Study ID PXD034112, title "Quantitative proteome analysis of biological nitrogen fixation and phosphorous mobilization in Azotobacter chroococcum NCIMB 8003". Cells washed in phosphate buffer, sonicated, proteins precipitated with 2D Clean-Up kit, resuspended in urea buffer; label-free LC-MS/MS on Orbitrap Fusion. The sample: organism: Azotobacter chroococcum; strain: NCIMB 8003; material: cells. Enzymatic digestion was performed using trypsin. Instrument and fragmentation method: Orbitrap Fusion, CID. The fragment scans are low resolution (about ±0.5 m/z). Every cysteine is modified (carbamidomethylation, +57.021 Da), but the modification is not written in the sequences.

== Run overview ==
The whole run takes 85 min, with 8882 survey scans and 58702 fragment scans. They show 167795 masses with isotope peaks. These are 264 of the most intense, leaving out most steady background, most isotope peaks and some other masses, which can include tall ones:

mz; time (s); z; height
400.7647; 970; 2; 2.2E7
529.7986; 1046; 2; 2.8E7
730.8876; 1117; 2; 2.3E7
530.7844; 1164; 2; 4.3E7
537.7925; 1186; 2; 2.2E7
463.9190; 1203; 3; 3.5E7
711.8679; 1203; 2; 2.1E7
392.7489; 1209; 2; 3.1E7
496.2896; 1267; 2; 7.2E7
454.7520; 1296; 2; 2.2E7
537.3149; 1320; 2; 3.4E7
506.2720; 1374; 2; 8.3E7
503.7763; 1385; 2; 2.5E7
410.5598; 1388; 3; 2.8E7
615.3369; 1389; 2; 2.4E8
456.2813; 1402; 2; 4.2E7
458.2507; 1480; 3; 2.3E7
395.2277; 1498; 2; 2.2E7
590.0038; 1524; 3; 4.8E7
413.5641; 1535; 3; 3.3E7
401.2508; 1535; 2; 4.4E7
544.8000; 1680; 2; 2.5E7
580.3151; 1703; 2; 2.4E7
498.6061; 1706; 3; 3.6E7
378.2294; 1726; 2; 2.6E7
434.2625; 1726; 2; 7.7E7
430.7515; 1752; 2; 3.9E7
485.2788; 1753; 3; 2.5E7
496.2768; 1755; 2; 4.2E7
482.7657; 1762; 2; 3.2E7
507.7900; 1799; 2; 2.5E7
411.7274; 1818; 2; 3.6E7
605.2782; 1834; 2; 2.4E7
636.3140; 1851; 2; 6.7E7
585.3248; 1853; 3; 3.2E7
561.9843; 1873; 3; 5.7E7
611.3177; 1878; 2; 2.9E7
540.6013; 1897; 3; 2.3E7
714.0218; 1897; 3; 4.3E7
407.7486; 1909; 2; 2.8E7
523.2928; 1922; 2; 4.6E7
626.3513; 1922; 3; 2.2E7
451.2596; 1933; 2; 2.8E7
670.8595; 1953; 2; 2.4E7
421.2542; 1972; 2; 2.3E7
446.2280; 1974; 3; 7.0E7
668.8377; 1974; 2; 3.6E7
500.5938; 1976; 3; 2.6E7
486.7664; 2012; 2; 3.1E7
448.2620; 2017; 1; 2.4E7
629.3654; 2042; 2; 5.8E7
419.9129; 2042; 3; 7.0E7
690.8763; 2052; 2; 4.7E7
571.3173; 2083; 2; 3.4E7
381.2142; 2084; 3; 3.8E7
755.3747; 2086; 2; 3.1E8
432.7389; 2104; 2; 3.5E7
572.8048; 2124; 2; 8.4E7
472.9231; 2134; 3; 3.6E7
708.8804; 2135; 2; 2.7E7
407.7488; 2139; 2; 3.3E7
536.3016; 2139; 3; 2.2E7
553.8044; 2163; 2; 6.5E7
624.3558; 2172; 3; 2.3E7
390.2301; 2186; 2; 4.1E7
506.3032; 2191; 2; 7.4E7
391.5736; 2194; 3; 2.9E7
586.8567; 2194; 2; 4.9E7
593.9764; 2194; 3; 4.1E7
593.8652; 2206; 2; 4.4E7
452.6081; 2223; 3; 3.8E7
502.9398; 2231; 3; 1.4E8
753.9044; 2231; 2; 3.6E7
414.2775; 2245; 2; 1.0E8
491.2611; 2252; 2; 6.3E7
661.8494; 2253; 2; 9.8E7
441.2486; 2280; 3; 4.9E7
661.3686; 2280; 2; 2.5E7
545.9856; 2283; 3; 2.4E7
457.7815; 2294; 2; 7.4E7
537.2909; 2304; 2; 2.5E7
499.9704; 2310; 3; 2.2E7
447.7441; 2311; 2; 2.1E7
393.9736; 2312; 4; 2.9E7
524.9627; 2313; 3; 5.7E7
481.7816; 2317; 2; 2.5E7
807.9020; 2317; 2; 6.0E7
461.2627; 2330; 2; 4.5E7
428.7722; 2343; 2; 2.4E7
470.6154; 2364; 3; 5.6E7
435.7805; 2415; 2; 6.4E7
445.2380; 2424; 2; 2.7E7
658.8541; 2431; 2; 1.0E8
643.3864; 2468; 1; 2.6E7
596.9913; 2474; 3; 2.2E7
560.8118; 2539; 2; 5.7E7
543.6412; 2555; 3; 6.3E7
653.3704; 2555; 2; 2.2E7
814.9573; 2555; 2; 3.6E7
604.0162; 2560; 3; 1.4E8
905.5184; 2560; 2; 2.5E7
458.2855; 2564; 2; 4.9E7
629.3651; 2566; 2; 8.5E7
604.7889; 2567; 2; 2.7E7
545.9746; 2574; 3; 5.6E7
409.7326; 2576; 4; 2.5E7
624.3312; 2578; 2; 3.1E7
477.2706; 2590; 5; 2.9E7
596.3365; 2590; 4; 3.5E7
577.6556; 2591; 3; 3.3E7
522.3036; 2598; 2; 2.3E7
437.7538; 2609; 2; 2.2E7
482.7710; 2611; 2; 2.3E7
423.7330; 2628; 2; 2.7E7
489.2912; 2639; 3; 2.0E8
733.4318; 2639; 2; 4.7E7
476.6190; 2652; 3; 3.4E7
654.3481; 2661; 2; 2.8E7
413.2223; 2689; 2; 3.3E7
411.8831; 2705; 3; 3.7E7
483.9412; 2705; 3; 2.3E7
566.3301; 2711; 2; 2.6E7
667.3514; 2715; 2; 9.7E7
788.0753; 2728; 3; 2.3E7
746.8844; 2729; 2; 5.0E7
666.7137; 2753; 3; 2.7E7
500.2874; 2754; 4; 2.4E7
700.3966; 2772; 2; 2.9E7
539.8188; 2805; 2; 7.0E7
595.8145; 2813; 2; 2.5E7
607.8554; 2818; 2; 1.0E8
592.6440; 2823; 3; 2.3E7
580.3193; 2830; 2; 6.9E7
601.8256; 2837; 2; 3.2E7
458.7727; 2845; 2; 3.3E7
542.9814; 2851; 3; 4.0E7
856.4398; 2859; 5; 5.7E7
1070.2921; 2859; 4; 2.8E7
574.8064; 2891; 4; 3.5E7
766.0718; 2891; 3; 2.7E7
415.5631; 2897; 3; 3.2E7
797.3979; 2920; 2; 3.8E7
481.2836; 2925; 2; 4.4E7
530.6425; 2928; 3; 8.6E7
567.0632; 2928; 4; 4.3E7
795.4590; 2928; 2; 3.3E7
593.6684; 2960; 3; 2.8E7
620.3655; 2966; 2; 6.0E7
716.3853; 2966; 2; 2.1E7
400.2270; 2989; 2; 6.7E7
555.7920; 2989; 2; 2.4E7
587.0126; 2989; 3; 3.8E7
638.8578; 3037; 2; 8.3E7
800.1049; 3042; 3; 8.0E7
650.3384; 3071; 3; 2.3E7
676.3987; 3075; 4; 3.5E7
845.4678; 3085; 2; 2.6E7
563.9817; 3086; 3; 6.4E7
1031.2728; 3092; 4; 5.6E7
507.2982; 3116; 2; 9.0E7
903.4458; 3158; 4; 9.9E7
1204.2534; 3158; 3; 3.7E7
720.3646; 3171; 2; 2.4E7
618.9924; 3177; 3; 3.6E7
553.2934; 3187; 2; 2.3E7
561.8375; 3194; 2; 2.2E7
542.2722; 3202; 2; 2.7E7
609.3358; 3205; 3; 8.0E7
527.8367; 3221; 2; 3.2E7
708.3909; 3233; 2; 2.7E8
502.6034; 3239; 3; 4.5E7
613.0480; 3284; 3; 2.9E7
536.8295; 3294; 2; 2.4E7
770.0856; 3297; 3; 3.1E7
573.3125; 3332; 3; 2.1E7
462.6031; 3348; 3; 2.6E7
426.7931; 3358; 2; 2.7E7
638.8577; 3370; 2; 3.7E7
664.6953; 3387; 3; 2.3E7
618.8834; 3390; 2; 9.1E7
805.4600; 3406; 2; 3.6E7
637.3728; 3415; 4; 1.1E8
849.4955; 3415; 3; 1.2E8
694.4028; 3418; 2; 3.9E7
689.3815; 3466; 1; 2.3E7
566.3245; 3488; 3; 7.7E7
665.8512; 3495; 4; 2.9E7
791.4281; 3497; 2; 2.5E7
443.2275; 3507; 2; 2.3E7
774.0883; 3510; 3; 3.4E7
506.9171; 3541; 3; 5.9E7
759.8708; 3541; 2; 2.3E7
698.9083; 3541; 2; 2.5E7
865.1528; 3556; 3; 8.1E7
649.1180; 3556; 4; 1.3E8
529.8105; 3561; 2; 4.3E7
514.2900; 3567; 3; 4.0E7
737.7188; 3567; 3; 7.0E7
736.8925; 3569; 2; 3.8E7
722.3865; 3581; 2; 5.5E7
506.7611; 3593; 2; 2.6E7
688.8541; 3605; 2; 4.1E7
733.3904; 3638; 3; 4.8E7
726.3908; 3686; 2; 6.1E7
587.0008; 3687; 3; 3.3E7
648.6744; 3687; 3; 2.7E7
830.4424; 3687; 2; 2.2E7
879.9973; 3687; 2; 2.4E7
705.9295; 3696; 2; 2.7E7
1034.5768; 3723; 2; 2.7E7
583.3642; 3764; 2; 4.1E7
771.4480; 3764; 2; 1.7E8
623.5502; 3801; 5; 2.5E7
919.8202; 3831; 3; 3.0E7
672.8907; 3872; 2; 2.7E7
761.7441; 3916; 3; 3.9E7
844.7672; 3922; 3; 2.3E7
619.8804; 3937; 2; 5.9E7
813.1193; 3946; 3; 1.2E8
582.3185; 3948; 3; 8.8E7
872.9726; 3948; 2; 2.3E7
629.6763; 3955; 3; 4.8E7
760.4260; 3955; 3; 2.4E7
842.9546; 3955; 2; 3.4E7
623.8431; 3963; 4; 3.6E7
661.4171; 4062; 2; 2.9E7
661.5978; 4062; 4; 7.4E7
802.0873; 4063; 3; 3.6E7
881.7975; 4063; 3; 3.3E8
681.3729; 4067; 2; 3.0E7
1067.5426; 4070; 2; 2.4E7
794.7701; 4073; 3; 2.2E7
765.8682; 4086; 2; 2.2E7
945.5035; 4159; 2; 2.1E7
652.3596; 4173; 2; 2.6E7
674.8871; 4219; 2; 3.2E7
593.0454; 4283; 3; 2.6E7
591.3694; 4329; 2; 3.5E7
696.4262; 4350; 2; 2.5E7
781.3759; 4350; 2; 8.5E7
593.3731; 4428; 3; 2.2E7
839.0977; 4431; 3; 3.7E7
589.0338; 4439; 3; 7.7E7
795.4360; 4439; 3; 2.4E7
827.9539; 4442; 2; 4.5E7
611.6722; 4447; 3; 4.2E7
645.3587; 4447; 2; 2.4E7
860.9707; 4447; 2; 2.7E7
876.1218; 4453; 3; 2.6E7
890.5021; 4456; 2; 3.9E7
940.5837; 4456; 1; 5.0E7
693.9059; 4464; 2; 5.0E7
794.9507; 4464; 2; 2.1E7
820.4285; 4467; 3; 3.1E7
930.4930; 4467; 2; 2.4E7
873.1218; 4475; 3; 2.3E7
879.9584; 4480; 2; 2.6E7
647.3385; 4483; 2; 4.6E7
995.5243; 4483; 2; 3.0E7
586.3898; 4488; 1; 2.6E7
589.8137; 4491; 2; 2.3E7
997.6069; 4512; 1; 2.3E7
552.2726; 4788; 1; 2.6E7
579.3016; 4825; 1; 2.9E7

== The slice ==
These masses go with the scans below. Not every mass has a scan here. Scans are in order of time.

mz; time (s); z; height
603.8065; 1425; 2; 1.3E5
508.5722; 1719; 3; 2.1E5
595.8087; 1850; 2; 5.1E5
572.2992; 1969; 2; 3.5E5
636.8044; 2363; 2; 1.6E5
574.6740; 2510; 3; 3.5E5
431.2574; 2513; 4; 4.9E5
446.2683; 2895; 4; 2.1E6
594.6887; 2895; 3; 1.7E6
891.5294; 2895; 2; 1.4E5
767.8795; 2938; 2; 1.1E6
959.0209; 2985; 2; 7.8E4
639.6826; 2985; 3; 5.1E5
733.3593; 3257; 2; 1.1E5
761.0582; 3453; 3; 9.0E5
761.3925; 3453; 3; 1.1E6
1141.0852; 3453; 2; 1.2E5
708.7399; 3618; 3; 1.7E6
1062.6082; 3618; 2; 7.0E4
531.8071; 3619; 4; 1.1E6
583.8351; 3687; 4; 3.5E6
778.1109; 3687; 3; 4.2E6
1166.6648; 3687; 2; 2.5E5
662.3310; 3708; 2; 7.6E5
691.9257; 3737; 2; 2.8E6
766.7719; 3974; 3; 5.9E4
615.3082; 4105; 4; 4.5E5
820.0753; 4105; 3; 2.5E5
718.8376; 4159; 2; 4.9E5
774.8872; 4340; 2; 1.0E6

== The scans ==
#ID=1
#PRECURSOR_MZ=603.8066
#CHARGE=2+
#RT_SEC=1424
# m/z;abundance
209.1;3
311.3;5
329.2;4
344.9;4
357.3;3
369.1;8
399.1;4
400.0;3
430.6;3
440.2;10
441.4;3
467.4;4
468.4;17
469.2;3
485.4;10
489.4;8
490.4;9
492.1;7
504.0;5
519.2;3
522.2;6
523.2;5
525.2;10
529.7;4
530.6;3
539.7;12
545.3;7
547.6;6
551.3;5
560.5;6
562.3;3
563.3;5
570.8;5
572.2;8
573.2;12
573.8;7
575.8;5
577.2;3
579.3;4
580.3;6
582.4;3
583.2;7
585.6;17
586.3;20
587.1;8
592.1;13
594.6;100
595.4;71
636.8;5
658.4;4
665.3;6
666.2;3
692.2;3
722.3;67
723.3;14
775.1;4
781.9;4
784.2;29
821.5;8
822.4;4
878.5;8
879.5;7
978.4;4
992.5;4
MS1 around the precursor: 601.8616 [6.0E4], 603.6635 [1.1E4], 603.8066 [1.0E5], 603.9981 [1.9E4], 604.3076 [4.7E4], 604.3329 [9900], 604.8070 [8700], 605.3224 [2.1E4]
Peak assignments:
y7: 722.3
y8: 821.5
y9: 878.5
y10^2: 489.4
y11^2: 539.7
b3: 329.2
b5: 485.4
b3-H2O: 311.3
b5-H2O: 467.4
b5-NH3: 468.4
prec-H2O^2: 594.6
b5-NH3 isotope: 469.2
y7 isotope: 723.3
y8 isotope: 822.4
Hits:
1) QTVGVGAGQM[Oxidation]SR, probability 99%

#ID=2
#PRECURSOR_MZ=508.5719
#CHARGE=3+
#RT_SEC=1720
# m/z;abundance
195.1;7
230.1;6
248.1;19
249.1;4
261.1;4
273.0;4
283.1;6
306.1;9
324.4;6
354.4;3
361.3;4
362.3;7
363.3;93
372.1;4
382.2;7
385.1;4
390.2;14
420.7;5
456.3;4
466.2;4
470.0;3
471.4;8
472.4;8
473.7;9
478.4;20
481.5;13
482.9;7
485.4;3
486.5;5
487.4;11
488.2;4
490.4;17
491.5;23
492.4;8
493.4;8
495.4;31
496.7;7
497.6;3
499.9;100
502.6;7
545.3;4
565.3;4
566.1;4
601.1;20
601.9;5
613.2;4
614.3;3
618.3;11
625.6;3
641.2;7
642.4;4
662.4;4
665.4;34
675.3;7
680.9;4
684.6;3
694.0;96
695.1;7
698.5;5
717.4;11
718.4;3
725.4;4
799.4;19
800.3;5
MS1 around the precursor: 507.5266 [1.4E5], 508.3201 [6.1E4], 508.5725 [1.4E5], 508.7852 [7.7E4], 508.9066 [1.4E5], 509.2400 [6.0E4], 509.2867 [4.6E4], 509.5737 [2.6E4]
Peak assignments:
y5: 725.4
y5^2: 363.3
y6^2: 420.7
y9^2: 565.3
y10^2: 601.1
y11^2: 665.4
y12^2: 694.0
b2: 195.1
b5: 466.2
b6: 613.2
b8: 799.4
b9^2: 481.5
b3-H2O: 306.1
b8 isotope: 800.3
Hits:
1) HGEAAFADYCARR, probability 99%

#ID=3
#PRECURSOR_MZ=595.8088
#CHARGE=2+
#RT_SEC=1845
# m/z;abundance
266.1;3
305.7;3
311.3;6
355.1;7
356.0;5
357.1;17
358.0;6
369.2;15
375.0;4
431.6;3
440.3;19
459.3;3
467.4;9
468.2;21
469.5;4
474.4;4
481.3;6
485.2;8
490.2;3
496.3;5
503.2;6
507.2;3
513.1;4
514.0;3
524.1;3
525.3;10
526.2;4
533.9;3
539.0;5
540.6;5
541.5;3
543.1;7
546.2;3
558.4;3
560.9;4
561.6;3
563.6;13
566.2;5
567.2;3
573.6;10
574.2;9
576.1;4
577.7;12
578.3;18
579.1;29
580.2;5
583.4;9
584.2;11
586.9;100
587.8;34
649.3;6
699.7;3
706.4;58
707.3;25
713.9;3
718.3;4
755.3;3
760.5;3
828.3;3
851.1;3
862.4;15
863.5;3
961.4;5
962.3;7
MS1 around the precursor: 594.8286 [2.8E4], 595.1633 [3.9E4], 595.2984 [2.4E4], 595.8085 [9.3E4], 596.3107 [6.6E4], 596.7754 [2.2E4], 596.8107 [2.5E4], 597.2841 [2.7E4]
Relative to scan 1, this peptide measures about 16.00 Da lighter. Recurring here: scan 1's b5. Moved by the same mass: that scan's y7 to 706.4, y9 to 862.4.
Peak assignments:
y5: 578.3
y6: 649.3
y7: 706.4
y9: 862.4
y10: 961.4
b5: 485.2
b3-H2O: 311.3
b4-NH3: 369.2
b5-H2O: 467.4
b5-NH3: 468.2
b6-NH3: 525.3
prec-H2O^2: 586.9
b6-NH3 isotope: 526.2
y7 isotope: 707.3
y9 isotope: 863.5
Hits:
1) QTVGVGAGQMSR, probability 90%

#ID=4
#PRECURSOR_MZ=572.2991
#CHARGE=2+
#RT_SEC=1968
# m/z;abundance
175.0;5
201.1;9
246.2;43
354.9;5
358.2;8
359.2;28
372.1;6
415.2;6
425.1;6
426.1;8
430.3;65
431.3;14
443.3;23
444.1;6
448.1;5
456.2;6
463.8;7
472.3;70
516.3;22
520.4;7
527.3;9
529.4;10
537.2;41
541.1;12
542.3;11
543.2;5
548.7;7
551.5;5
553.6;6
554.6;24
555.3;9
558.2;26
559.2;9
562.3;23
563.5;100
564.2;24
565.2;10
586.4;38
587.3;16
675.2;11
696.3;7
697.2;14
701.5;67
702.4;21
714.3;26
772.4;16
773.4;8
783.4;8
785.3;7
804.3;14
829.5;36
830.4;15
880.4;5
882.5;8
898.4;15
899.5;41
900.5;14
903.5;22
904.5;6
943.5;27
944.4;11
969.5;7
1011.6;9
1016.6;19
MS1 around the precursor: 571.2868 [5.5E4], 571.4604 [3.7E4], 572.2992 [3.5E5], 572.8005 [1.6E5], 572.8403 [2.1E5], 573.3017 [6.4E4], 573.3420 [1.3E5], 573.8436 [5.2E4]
Peak assignments:
y1: 175.0
y2: 246.2
y3: 359.2
y4: 430.3
y5: 529.4
y6: 586.4
y7: 701.5
y8: 772.4
y9: 829.5
y10: 943.5
y10^2: 472.3
y11^2: 537.2
b2: 201.1
b4: 372.1
b5: 443.3
b6: 558.2
b8: 714.3
b9: 785.3
b10: 898.4
b11: 969.5
b5-H2O: 425.1
b5-NH3: 426.1
b6-NH3: 541.1
b8-H2O: 696.3
b8-NH3: 697.2
b10-H2O: 880.4
a5: 415.2
prec-H2O^2: 563.5
y4 isotope: 431.3
b5 isotope: 444.1
b6 isotope: 559.2
y6 isotope: 587.3
y7 isotope: 702.4
y8 isotope: 773.4
y9 isotope: 830.4
y10 isotope: 944.4
Hits:
1) AENGADGVALAR, probability 99%

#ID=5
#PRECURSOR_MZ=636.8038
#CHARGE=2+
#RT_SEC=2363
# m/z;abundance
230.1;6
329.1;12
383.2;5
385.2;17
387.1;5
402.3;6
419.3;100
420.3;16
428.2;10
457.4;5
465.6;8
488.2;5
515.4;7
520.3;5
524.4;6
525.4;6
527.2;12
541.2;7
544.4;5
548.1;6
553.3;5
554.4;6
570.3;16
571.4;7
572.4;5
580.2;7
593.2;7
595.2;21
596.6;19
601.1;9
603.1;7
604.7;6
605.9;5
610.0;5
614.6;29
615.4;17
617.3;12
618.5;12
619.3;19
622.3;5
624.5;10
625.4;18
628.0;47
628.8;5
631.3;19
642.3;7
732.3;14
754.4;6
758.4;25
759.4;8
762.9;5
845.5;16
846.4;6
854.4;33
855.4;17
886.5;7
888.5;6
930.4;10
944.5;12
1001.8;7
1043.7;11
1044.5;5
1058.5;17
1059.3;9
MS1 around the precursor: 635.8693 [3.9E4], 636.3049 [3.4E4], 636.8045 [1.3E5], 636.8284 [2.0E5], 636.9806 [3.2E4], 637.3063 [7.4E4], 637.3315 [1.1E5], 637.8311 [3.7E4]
Peak assignments:
y4: 524.4
y5: 595.2
y6: 758.4
y8: 886.5
y10: 1058.5
y11^2: 580.2
b4: 387.1
b6: 515.4
prec-H2O^2: 628.0
y6 isotope: 759.4
y10 isotope: 1059.3
Hits:
1) ITGDGAYADYAR, probability 99%

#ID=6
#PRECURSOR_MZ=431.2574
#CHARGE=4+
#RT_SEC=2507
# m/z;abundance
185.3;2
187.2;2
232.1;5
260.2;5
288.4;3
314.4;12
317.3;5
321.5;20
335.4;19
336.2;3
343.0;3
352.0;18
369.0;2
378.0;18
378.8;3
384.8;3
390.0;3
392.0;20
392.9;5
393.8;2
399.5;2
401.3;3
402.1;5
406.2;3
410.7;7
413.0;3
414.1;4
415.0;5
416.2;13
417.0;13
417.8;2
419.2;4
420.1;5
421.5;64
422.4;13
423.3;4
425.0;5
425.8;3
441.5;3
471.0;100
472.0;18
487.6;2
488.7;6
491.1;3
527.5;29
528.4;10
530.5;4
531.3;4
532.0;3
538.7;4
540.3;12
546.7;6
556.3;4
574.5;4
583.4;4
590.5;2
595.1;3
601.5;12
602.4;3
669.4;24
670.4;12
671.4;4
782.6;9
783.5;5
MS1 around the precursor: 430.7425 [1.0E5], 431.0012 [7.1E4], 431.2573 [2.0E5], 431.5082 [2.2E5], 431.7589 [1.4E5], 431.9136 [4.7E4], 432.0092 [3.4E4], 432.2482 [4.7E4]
Peak assignments:
y7^2: 421.5
y8^2: 471.0
y8^3: 314.4
y9^3: 352.0
b2: 260.2
b7: 782.6
b7^2: 392.0
a2: 232.1
b6^2 or y5^2: 335.4
y9^2 or b10^2: 527.5
y5 or b6: 669.4
b7 isotope: 783.5
Hits:
1) CVKPALIVGDIQRPR, probability 99%

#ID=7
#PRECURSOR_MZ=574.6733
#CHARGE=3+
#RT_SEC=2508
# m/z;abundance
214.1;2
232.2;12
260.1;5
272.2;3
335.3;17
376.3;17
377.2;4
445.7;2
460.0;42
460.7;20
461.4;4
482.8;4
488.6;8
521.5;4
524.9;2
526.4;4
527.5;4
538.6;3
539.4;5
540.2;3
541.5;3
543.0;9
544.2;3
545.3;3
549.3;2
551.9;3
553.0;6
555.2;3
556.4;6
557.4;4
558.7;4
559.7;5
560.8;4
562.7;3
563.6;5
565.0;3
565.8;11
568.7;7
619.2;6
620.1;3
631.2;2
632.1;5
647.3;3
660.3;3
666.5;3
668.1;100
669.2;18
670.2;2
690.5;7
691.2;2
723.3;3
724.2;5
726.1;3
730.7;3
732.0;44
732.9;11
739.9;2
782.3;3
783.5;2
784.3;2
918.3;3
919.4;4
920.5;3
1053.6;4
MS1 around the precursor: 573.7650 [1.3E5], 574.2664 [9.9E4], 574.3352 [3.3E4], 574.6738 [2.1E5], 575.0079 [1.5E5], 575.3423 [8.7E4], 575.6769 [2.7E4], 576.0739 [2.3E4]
Peak assignments:
y2: 272.2
y12^2: 668.1
y13^2: 732.0
y13^3: 488.6
b2: 260.1
b7: 782.3
b9-H2O^2: 460.7
a2: 232.2
b6^2 or y5^2: 335.3
Hits:
1) CVKPALIVGDIQRPR, probability 99%

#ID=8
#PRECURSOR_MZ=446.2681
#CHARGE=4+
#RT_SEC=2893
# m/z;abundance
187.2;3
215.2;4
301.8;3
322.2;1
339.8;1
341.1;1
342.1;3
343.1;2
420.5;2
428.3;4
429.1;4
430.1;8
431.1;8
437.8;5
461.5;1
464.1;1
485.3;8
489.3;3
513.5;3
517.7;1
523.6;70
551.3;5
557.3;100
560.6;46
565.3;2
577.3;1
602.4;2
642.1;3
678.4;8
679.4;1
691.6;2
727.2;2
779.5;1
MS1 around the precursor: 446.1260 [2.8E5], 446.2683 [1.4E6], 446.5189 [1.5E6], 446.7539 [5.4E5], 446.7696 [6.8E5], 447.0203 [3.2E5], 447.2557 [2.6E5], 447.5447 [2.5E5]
Peak assignments:
y3: 489.3
y4: 602.4
y4^2: 301.8
y9^2: 513.5
y11^2: 642.1
y12^2: 691.6
y13^2: 727.2
y14^3: 523.6
y15^3: 557.3
b2: 215.2
a2: 187.2
Hits:
1) LTDAVEKVAPGVIWRK, probability 99%

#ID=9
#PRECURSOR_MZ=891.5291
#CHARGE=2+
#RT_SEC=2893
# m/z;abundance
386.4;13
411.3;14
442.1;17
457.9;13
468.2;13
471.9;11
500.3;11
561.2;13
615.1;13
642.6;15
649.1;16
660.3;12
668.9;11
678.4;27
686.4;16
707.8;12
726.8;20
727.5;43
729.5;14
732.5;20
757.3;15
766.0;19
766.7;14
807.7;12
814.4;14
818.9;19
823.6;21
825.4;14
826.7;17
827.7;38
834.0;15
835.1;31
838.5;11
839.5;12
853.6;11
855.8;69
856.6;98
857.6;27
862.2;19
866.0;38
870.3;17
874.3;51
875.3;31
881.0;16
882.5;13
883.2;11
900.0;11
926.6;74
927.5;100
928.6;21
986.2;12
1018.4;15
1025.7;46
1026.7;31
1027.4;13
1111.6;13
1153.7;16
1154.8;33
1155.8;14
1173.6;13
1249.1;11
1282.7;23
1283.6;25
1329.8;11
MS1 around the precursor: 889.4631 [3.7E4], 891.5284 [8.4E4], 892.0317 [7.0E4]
Peak assignments:
y7: 855.8
y8: 926.6
y9: 1025.7
y10: 1153.7
y11: 1282.7
y15^2: 835.1
b5: 500.3
b8: 856.6
b9: 927.5
b8-NH3: 839.5
a7: 729.5
prec-H2O^2: 882.5
b8 isotope: 857.6
b9 isotope: 928.6
y9 isotope: 1026.7
Hits:
1) LTDAVEKVAPGVIWRK, probability 99%

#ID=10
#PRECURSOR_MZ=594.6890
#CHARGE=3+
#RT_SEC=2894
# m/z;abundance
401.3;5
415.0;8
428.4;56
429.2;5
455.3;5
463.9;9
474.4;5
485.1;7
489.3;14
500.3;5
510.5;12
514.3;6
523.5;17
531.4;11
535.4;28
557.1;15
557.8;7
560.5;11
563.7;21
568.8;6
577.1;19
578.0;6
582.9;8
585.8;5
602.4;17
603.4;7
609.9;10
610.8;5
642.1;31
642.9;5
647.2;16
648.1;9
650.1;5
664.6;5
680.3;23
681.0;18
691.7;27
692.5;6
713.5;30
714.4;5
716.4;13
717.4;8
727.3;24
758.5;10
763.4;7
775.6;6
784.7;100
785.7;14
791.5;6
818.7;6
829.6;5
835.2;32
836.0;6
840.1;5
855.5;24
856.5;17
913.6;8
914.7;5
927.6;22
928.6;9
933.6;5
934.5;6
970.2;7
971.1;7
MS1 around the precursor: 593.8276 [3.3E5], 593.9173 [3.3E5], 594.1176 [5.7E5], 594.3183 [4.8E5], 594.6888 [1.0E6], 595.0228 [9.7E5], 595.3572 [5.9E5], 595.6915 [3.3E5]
Same neutral mass as scan 9, at another charge and at about the same time. Shared peaks include scan 9's b5, b9, y7 and y15^2.
Peak assignments:
y3: 489.3
y4: 602.4
y6: 758.5
y7: 855.5
y8^2: 463.9
y11^2: 642.1
y12^2: 691.7
y13^2: 727.3
y14^2: 784.7
y15^2: 835.2
b4: 401.3
b5: 500.3
b9: 927.6
y11^3 or y7^2: 428.4
y4 isotope: 603.4
b9 isotope: 928.6
Hits:
1) LTDAVEKVAPGVIWRK, probability 99%

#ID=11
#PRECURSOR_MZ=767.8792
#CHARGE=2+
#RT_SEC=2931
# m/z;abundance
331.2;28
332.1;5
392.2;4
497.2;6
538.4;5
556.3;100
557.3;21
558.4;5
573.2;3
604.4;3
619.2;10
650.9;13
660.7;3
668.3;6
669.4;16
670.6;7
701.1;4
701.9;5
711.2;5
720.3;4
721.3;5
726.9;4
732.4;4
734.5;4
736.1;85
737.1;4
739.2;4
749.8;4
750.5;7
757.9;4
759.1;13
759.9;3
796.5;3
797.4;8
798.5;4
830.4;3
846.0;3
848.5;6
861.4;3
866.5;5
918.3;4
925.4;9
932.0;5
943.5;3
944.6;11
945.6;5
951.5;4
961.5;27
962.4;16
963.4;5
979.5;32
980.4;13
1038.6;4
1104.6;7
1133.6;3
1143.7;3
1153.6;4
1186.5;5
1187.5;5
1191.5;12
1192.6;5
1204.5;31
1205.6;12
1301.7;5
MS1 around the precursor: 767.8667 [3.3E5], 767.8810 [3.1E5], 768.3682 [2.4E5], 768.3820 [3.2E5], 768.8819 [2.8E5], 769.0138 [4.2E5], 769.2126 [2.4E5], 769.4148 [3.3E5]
Peak assignments:
y3: 331.2
y6: 556.3
y7: 669.4
y8: 797.4
y9: 944.6
y10: 1104.6
y11: 1191.5
b8: 866.5
b9: 979.5
b11: 1133.6
b12: 1204.5
y6-H2O: 538.4
b6-H2O: 573.2
b7-H2O: 720.3
b7-NH3: 721.3
b9-H2O: 961.5
b12-H2O: 1186.5
a9: 951.5
prec-H2O^2: 759.1
y6 isotope: 557.3
y7 isotope: 670.6
y8 isotope: 798.5
y9 isotope: 945.6
b9 isotope: 980.4
y11 isotope: 1192.6
b12 isotope: 1205.6
Hits:
1) GGTQSCFQLPGAPSK, probability 99%

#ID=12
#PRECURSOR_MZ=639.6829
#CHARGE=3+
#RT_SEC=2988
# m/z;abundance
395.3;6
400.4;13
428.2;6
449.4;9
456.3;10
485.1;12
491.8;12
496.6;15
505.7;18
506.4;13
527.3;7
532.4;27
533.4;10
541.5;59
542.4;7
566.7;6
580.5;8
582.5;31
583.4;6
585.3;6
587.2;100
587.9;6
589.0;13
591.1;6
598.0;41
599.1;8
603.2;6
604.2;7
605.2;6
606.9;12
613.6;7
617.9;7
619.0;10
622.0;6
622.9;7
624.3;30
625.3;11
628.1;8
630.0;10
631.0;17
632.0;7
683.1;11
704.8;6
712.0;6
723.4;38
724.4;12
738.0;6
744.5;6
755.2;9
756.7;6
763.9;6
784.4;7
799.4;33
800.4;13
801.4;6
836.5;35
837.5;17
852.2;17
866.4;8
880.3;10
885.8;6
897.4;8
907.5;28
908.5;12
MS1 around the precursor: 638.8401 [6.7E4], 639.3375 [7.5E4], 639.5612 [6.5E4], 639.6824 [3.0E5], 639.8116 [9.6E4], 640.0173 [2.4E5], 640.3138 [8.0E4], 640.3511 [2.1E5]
Peak assignments:
y5: 624.3
y6: 723.4
y7: 836.5
y8: 907.5
y15^2: 852.2
b4: 428.2
b8^2: 456.3
b9^2: 505.7
b10^2: 541.5
b11^2: 598.0
b13^2: 712.0
b10-H2O^2: 532.4
b11-H2O^2: 589.0
y5 isotope: 625.3
y6 isotope: 724.4
y7 isotope: 837.5
y8 isotope: 908.5
Hits:
1) LTGREPEQVALVENYAK, probability 99%

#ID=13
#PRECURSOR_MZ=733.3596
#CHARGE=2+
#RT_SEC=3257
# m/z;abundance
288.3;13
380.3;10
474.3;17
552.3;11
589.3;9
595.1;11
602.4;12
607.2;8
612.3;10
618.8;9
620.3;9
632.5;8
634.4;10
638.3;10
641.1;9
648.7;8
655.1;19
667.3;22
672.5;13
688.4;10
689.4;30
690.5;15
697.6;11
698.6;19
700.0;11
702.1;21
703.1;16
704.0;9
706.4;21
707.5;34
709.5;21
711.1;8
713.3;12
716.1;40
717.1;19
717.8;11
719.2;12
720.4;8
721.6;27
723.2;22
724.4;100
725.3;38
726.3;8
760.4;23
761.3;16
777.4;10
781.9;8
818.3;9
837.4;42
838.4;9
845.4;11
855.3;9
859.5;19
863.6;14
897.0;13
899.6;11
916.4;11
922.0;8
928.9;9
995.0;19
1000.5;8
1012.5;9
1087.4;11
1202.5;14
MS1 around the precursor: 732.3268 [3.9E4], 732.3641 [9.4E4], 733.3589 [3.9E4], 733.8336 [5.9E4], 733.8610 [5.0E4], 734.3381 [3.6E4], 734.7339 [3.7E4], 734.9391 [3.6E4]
Peak assignments:
y2: 288.3
y4: 474.3
y5: 602.4
y6: 689.4
y7: 760.4
y8: 859.5
b6: 607.2
b7: 706.4
b8: 777.4
b6-H2O: 589.3
prec-H2O^2: 724.4
y6 isotope: 690.5
Hits:
1) DDAASFVASQGEIR, probability 99%

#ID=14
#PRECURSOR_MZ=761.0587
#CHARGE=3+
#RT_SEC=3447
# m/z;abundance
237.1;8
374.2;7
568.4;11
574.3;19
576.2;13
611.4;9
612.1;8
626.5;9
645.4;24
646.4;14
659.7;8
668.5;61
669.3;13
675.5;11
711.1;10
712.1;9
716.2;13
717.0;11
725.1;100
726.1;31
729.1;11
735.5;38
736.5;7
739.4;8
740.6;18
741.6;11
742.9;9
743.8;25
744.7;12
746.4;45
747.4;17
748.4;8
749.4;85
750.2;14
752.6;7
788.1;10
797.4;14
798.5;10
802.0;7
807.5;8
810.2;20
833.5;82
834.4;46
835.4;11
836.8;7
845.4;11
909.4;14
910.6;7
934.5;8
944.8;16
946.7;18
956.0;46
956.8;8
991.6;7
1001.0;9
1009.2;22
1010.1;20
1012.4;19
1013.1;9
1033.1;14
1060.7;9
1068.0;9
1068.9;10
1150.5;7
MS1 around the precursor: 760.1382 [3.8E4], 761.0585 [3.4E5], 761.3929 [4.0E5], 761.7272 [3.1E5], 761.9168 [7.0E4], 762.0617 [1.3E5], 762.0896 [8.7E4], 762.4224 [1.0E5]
Peak assignments:
y5: 574.3
y6: 645.4
y7: 746.4
y8: 833.5
y9: 946.7
y10: 1060.7
y14^2: 752.6
y15^2: 788.1
y18^2: 944.8
y19^2: 1009.2
b8: 934.5
b10: 1150.5
b11^2: 611.4
b12^2: 668.5
b13^2: 725.1
b20^2: 1068.0
a2: 237.1
b5-H2O or b10^2: 576.2
y7 isotope: 747.4
y8 isotope: 834.4
Hits:
1) TYEAELARSEANLSTAENLAK, probability 99%

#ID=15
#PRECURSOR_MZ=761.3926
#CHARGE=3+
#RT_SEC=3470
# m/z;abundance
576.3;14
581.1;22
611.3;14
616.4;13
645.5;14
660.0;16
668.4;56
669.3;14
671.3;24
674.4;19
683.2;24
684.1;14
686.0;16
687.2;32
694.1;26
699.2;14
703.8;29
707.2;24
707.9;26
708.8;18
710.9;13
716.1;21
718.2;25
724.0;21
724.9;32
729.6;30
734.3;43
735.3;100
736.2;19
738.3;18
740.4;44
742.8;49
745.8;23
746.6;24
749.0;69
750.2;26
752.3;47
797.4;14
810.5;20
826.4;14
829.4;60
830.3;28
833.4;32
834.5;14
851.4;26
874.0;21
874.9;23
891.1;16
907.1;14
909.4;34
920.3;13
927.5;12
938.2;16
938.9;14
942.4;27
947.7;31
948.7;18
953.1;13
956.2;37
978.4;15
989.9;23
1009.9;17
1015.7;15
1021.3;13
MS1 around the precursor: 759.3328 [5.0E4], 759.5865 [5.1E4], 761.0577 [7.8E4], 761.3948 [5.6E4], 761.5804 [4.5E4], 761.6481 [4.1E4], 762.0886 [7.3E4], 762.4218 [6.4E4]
Peak assignments:
y8: 833.4
y13^2: 674.4
y14^2: 752.3
y17^2: 909.4
b6: 707.2
b11^2: 611.3
b12^2: 668.4
b13^2: 724.9
y8 isotope: 834.5
Hits:
1) TYEAELARSEANLSTAENLAK as its M+1 isotope, probability 98%

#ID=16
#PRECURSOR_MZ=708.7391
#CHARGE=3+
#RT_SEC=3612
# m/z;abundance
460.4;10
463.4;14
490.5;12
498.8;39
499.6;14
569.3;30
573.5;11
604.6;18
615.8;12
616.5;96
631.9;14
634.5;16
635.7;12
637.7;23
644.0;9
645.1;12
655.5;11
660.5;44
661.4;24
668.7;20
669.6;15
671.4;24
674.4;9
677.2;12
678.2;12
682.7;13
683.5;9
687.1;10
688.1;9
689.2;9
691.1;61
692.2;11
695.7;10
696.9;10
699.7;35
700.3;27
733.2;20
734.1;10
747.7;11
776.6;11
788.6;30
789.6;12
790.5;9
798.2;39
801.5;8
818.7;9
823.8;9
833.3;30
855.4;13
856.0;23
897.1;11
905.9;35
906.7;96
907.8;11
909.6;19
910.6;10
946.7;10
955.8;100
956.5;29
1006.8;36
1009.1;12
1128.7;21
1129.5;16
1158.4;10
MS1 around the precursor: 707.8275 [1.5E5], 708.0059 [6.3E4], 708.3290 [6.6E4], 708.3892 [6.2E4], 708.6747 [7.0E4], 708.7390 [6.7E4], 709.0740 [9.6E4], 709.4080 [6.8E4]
Peak assignments:
y4: 460.4
y5: 573.5
y6: 660.5
y7: 788.6
y11^2: 634.5
y12^2: 691.1
y13^2: 747.7
y14^2: 798.2
y16^2: 905.9
y17^2: 955.8
b10: 1128.7
b13^2: 733.2
b14^2: 776.6
b15^2: 833.3
y9^2 or y13^3: 498.8
y6 isotope: 661.4
y7 isotope: 789.6
b10 isotope: 1129.5
Hits:
1) ITVTDTILRDAHQSLIATR, probability 99%

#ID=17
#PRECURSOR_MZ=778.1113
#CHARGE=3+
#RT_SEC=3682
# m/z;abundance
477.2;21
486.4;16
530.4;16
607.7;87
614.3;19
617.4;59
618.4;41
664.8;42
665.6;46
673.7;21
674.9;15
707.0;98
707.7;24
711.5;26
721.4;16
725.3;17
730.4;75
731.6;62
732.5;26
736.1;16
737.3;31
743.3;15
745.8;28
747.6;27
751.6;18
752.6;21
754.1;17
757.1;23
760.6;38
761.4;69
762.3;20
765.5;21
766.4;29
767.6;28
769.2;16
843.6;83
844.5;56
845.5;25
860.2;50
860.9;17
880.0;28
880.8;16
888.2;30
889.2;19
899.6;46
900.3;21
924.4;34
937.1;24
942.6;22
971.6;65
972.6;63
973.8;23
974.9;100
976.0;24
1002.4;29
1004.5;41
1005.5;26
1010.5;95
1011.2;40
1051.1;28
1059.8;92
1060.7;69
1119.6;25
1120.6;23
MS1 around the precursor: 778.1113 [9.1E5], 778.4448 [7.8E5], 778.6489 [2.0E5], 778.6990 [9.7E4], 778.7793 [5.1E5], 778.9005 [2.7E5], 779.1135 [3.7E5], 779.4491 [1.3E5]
Peak assignments:
y4: 530.4
y5: 617.4
y6: 730.4
y7: 843.6
y8: 971.6
y10^2: 607.7
y11^2: 664.8
y14^2: 860.2
y15^2: 924.4
y16^2: 974.9
y17^2: 1010.5
y18^2: 1059.8
y18^3: 707.0
b5: 486.4
b6: 614.3
b7: 761.4
b9: 1004.5
b10: 1119.6
b13^2: 745.8
b7 isotope: 762.3
y7 isotope: 844.5
b9 isotope: 1005.5
Hits:
1) TLVATKFQDDNKQLISEIIR, probability 99%

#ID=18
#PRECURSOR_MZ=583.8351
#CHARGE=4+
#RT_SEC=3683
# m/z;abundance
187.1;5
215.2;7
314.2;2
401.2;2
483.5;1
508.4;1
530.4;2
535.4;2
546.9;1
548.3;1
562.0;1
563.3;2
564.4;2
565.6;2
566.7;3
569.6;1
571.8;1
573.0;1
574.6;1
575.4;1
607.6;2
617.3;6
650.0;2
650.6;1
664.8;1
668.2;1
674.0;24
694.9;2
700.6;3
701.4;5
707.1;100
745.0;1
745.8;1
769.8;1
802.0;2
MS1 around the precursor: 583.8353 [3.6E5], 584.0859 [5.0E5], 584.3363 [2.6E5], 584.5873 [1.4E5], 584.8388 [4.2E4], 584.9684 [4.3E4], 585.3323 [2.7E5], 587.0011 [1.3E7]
Peak assignments:
y3: 401.2
y4: 530.4
y17^3: 674.0
y18^3: 707.1
b2: 215.2
a2: 187.1
Hits:
1) TLVATKFQDDNKQLISEIIR, probability 99%

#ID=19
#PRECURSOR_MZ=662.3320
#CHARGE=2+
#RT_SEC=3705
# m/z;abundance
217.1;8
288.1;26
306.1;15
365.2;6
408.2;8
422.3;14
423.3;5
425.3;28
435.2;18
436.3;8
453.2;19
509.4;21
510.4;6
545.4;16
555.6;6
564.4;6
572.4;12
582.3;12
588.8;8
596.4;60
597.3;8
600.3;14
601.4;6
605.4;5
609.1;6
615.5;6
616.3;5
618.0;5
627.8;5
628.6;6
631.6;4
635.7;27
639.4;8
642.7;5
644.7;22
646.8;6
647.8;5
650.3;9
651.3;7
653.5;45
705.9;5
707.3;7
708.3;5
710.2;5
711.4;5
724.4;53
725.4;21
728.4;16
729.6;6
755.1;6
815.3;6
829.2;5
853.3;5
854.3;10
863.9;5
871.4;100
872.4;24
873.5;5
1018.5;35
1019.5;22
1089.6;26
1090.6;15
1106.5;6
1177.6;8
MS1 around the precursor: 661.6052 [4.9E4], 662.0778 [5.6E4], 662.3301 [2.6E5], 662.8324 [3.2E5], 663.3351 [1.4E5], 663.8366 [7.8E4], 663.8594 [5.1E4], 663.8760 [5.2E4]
Peak assignments:
y3: 365.2
y4: 422.3
y5: 509.4
y6: 596.4
y7: 724.4
y8: 871.4
y9: 1018.5
y10: 1089.6
y10^2: 545.4
y11^2: 588.8
b3: 306.1
b4: 453.2
b5: 600.3
b6: 728.4
b7: 815.3
b10: 1106.5
b11: 1177.6
y7-NH3: 707.3
y8-NH3: 854.3
b2-H2O: 217.1
b3-H2O: 288.1
b4-H2O: 435.2
b5-H2O: 582.3
a4: 425.3
a5: 572.4
prec-H2O^2: 653.5
y4 isotope: 423.3
y5 isotope: 510.4
y6 isotope: 597.3
b5 isotope: 601.4
y7 isotope: 725.4
b6 isotope: 729.6
y8 isotope: 872.4
y9 isotope: 1019.5
y10 isotope: 1090.6
Hits:
1) FSAFFQSSGFAK, probability 99%

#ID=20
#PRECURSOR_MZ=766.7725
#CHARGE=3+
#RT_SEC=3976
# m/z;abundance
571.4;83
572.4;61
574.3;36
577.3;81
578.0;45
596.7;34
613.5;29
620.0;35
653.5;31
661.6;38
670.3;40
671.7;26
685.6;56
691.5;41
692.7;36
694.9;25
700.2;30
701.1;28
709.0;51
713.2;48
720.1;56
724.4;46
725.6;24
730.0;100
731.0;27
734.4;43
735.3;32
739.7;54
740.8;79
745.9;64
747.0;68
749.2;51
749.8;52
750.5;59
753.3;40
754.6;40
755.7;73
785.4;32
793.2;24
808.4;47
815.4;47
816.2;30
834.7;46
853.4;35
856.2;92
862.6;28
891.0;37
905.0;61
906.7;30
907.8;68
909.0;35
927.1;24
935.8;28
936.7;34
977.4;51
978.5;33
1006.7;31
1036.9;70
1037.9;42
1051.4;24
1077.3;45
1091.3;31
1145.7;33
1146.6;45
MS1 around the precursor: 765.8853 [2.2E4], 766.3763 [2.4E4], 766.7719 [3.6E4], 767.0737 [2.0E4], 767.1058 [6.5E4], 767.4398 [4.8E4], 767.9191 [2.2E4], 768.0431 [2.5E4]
Peak assignments:
y5: 571.4
y6: 670.3
y7: 785.4
y11^2: 577.3
y18^2: 935.8
y20^2: 1036.9
b11: 1145.7
Hits:
1) LLTTGPASYKIPTVADVPADLR, probability 90%

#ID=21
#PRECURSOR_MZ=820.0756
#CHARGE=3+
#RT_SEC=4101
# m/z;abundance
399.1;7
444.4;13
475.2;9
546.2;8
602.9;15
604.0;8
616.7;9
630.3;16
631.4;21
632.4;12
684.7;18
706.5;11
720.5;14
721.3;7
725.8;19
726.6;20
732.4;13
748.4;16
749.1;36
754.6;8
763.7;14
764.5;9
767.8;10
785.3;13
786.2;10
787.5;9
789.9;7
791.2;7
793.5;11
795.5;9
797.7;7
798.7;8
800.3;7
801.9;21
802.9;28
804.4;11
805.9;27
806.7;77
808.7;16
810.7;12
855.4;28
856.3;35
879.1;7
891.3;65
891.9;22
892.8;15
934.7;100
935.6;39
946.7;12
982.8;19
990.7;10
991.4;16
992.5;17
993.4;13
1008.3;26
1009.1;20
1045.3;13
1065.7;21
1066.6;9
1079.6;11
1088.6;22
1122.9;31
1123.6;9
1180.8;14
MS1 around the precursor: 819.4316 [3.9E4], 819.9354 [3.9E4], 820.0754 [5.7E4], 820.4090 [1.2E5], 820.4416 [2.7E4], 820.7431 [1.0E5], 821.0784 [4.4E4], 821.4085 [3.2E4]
Peak assignments:
y10^2: 602.9
y11^2: 684.7
y13^2: 748.4
y14^2: 805.9
y15^2: 855.4
y17^2: 934.7
y18^2: 1008.3
y19^2: 1065.7
y20^2: 1122.9
b4: 444.4
b11^2: 546.2
y16^2 or b16^2: 891.3
Hits:
1) VDNDFSAVDGAYFHEILHGVPR, probability 99%

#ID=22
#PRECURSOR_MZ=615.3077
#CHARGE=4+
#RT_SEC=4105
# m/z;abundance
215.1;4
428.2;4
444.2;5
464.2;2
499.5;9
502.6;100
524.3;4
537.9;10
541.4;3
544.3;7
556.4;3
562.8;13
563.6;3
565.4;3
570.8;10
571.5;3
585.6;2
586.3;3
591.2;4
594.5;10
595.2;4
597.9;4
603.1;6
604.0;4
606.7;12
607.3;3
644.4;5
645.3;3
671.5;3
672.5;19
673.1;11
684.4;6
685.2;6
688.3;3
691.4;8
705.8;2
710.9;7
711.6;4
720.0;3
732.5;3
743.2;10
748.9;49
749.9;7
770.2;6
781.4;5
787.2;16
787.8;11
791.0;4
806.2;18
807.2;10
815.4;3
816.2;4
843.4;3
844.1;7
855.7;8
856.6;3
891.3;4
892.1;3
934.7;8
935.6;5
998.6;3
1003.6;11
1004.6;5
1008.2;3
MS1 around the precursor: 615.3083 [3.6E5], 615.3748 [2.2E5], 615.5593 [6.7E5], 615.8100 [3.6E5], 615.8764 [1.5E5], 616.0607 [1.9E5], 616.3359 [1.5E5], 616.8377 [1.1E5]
Same neutral mass as scan 21, at another charge and at about the same time. The peaks in common include scan 21's b4, y11^2, y14^2, y15^2, y17^2 and y18^2.
Peak assignments:
y4: 428.2
y5: 565.4
y11^2: 684.4
y12^2: 720.0
y13^3: 499.5
y14^2: 806.2
y15^2: 855.7
y15^3: 570.8
y16^3: 594.5
y17^2: 934.7
y18^2: 1008.2
y18^3: 672.5
y21^3: 787.2
b2: 215.1
b4: 444.2
b5: 591.2
Hits:
1) VDNDFSAVDGAYFHEILHGVPR, probability 99%

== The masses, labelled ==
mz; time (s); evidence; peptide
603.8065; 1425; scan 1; QTVGVGAGQM[Oxidation]SR
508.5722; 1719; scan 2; HGEAAFADYCARR
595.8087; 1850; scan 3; QTVGVGAGQMSR
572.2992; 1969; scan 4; AENGADGVALAR
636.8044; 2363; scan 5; ITGDGAYADYAR
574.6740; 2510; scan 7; CVKPALIVGDIQRPR
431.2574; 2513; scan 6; CVKPALIVGDIQRPR
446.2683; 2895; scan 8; LTDAVEKVAPGVIWRK
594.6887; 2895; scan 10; LTDAVEKVAPGVIWRK
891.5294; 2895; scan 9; LTDAVEKVAPGVIWRK
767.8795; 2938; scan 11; GGTQSCFQLPGAPSK
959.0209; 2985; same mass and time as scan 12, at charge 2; LTGREPEQVALVENYAK
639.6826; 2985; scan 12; LTGREPEQVALVENYAK
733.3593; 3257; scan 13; DDAASFVASQGEIR
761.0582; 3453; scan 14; TYEAELARSEANLSTAENLAK
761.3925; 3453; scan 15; TYEAELARSEANLSTAENLAK as its M+1 isotope
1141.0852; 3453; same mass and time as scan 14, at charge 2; TYEAELARSEANLSTAENLAK
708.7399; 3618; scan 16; ITVTDTILRDAHQSLIATR
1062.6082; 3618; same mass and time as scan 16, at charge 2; ITVTDTILRDAHQSLIATR
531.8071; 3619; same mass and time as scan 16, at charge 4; ITVTDTILRDAHQSLIATR
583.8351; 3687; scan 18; TLVATKFQDDNKQLISEIIR
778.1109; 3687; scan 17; TLVATKFQDDNKQLISEIIR
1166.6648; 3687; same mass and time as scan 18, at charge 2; TLVATKFQDDNKQLISEIIR
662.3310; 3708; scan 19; FSAFFQSSGFAK
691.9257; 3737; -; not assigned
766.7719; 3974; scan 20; LLTTGPASYKIPTVADVPADLR
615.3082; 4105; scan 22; VDNDFSAVDGAYFHEILHGVPR
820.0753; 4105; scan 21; VDNDFSAVDGAYFHEILHGVPR
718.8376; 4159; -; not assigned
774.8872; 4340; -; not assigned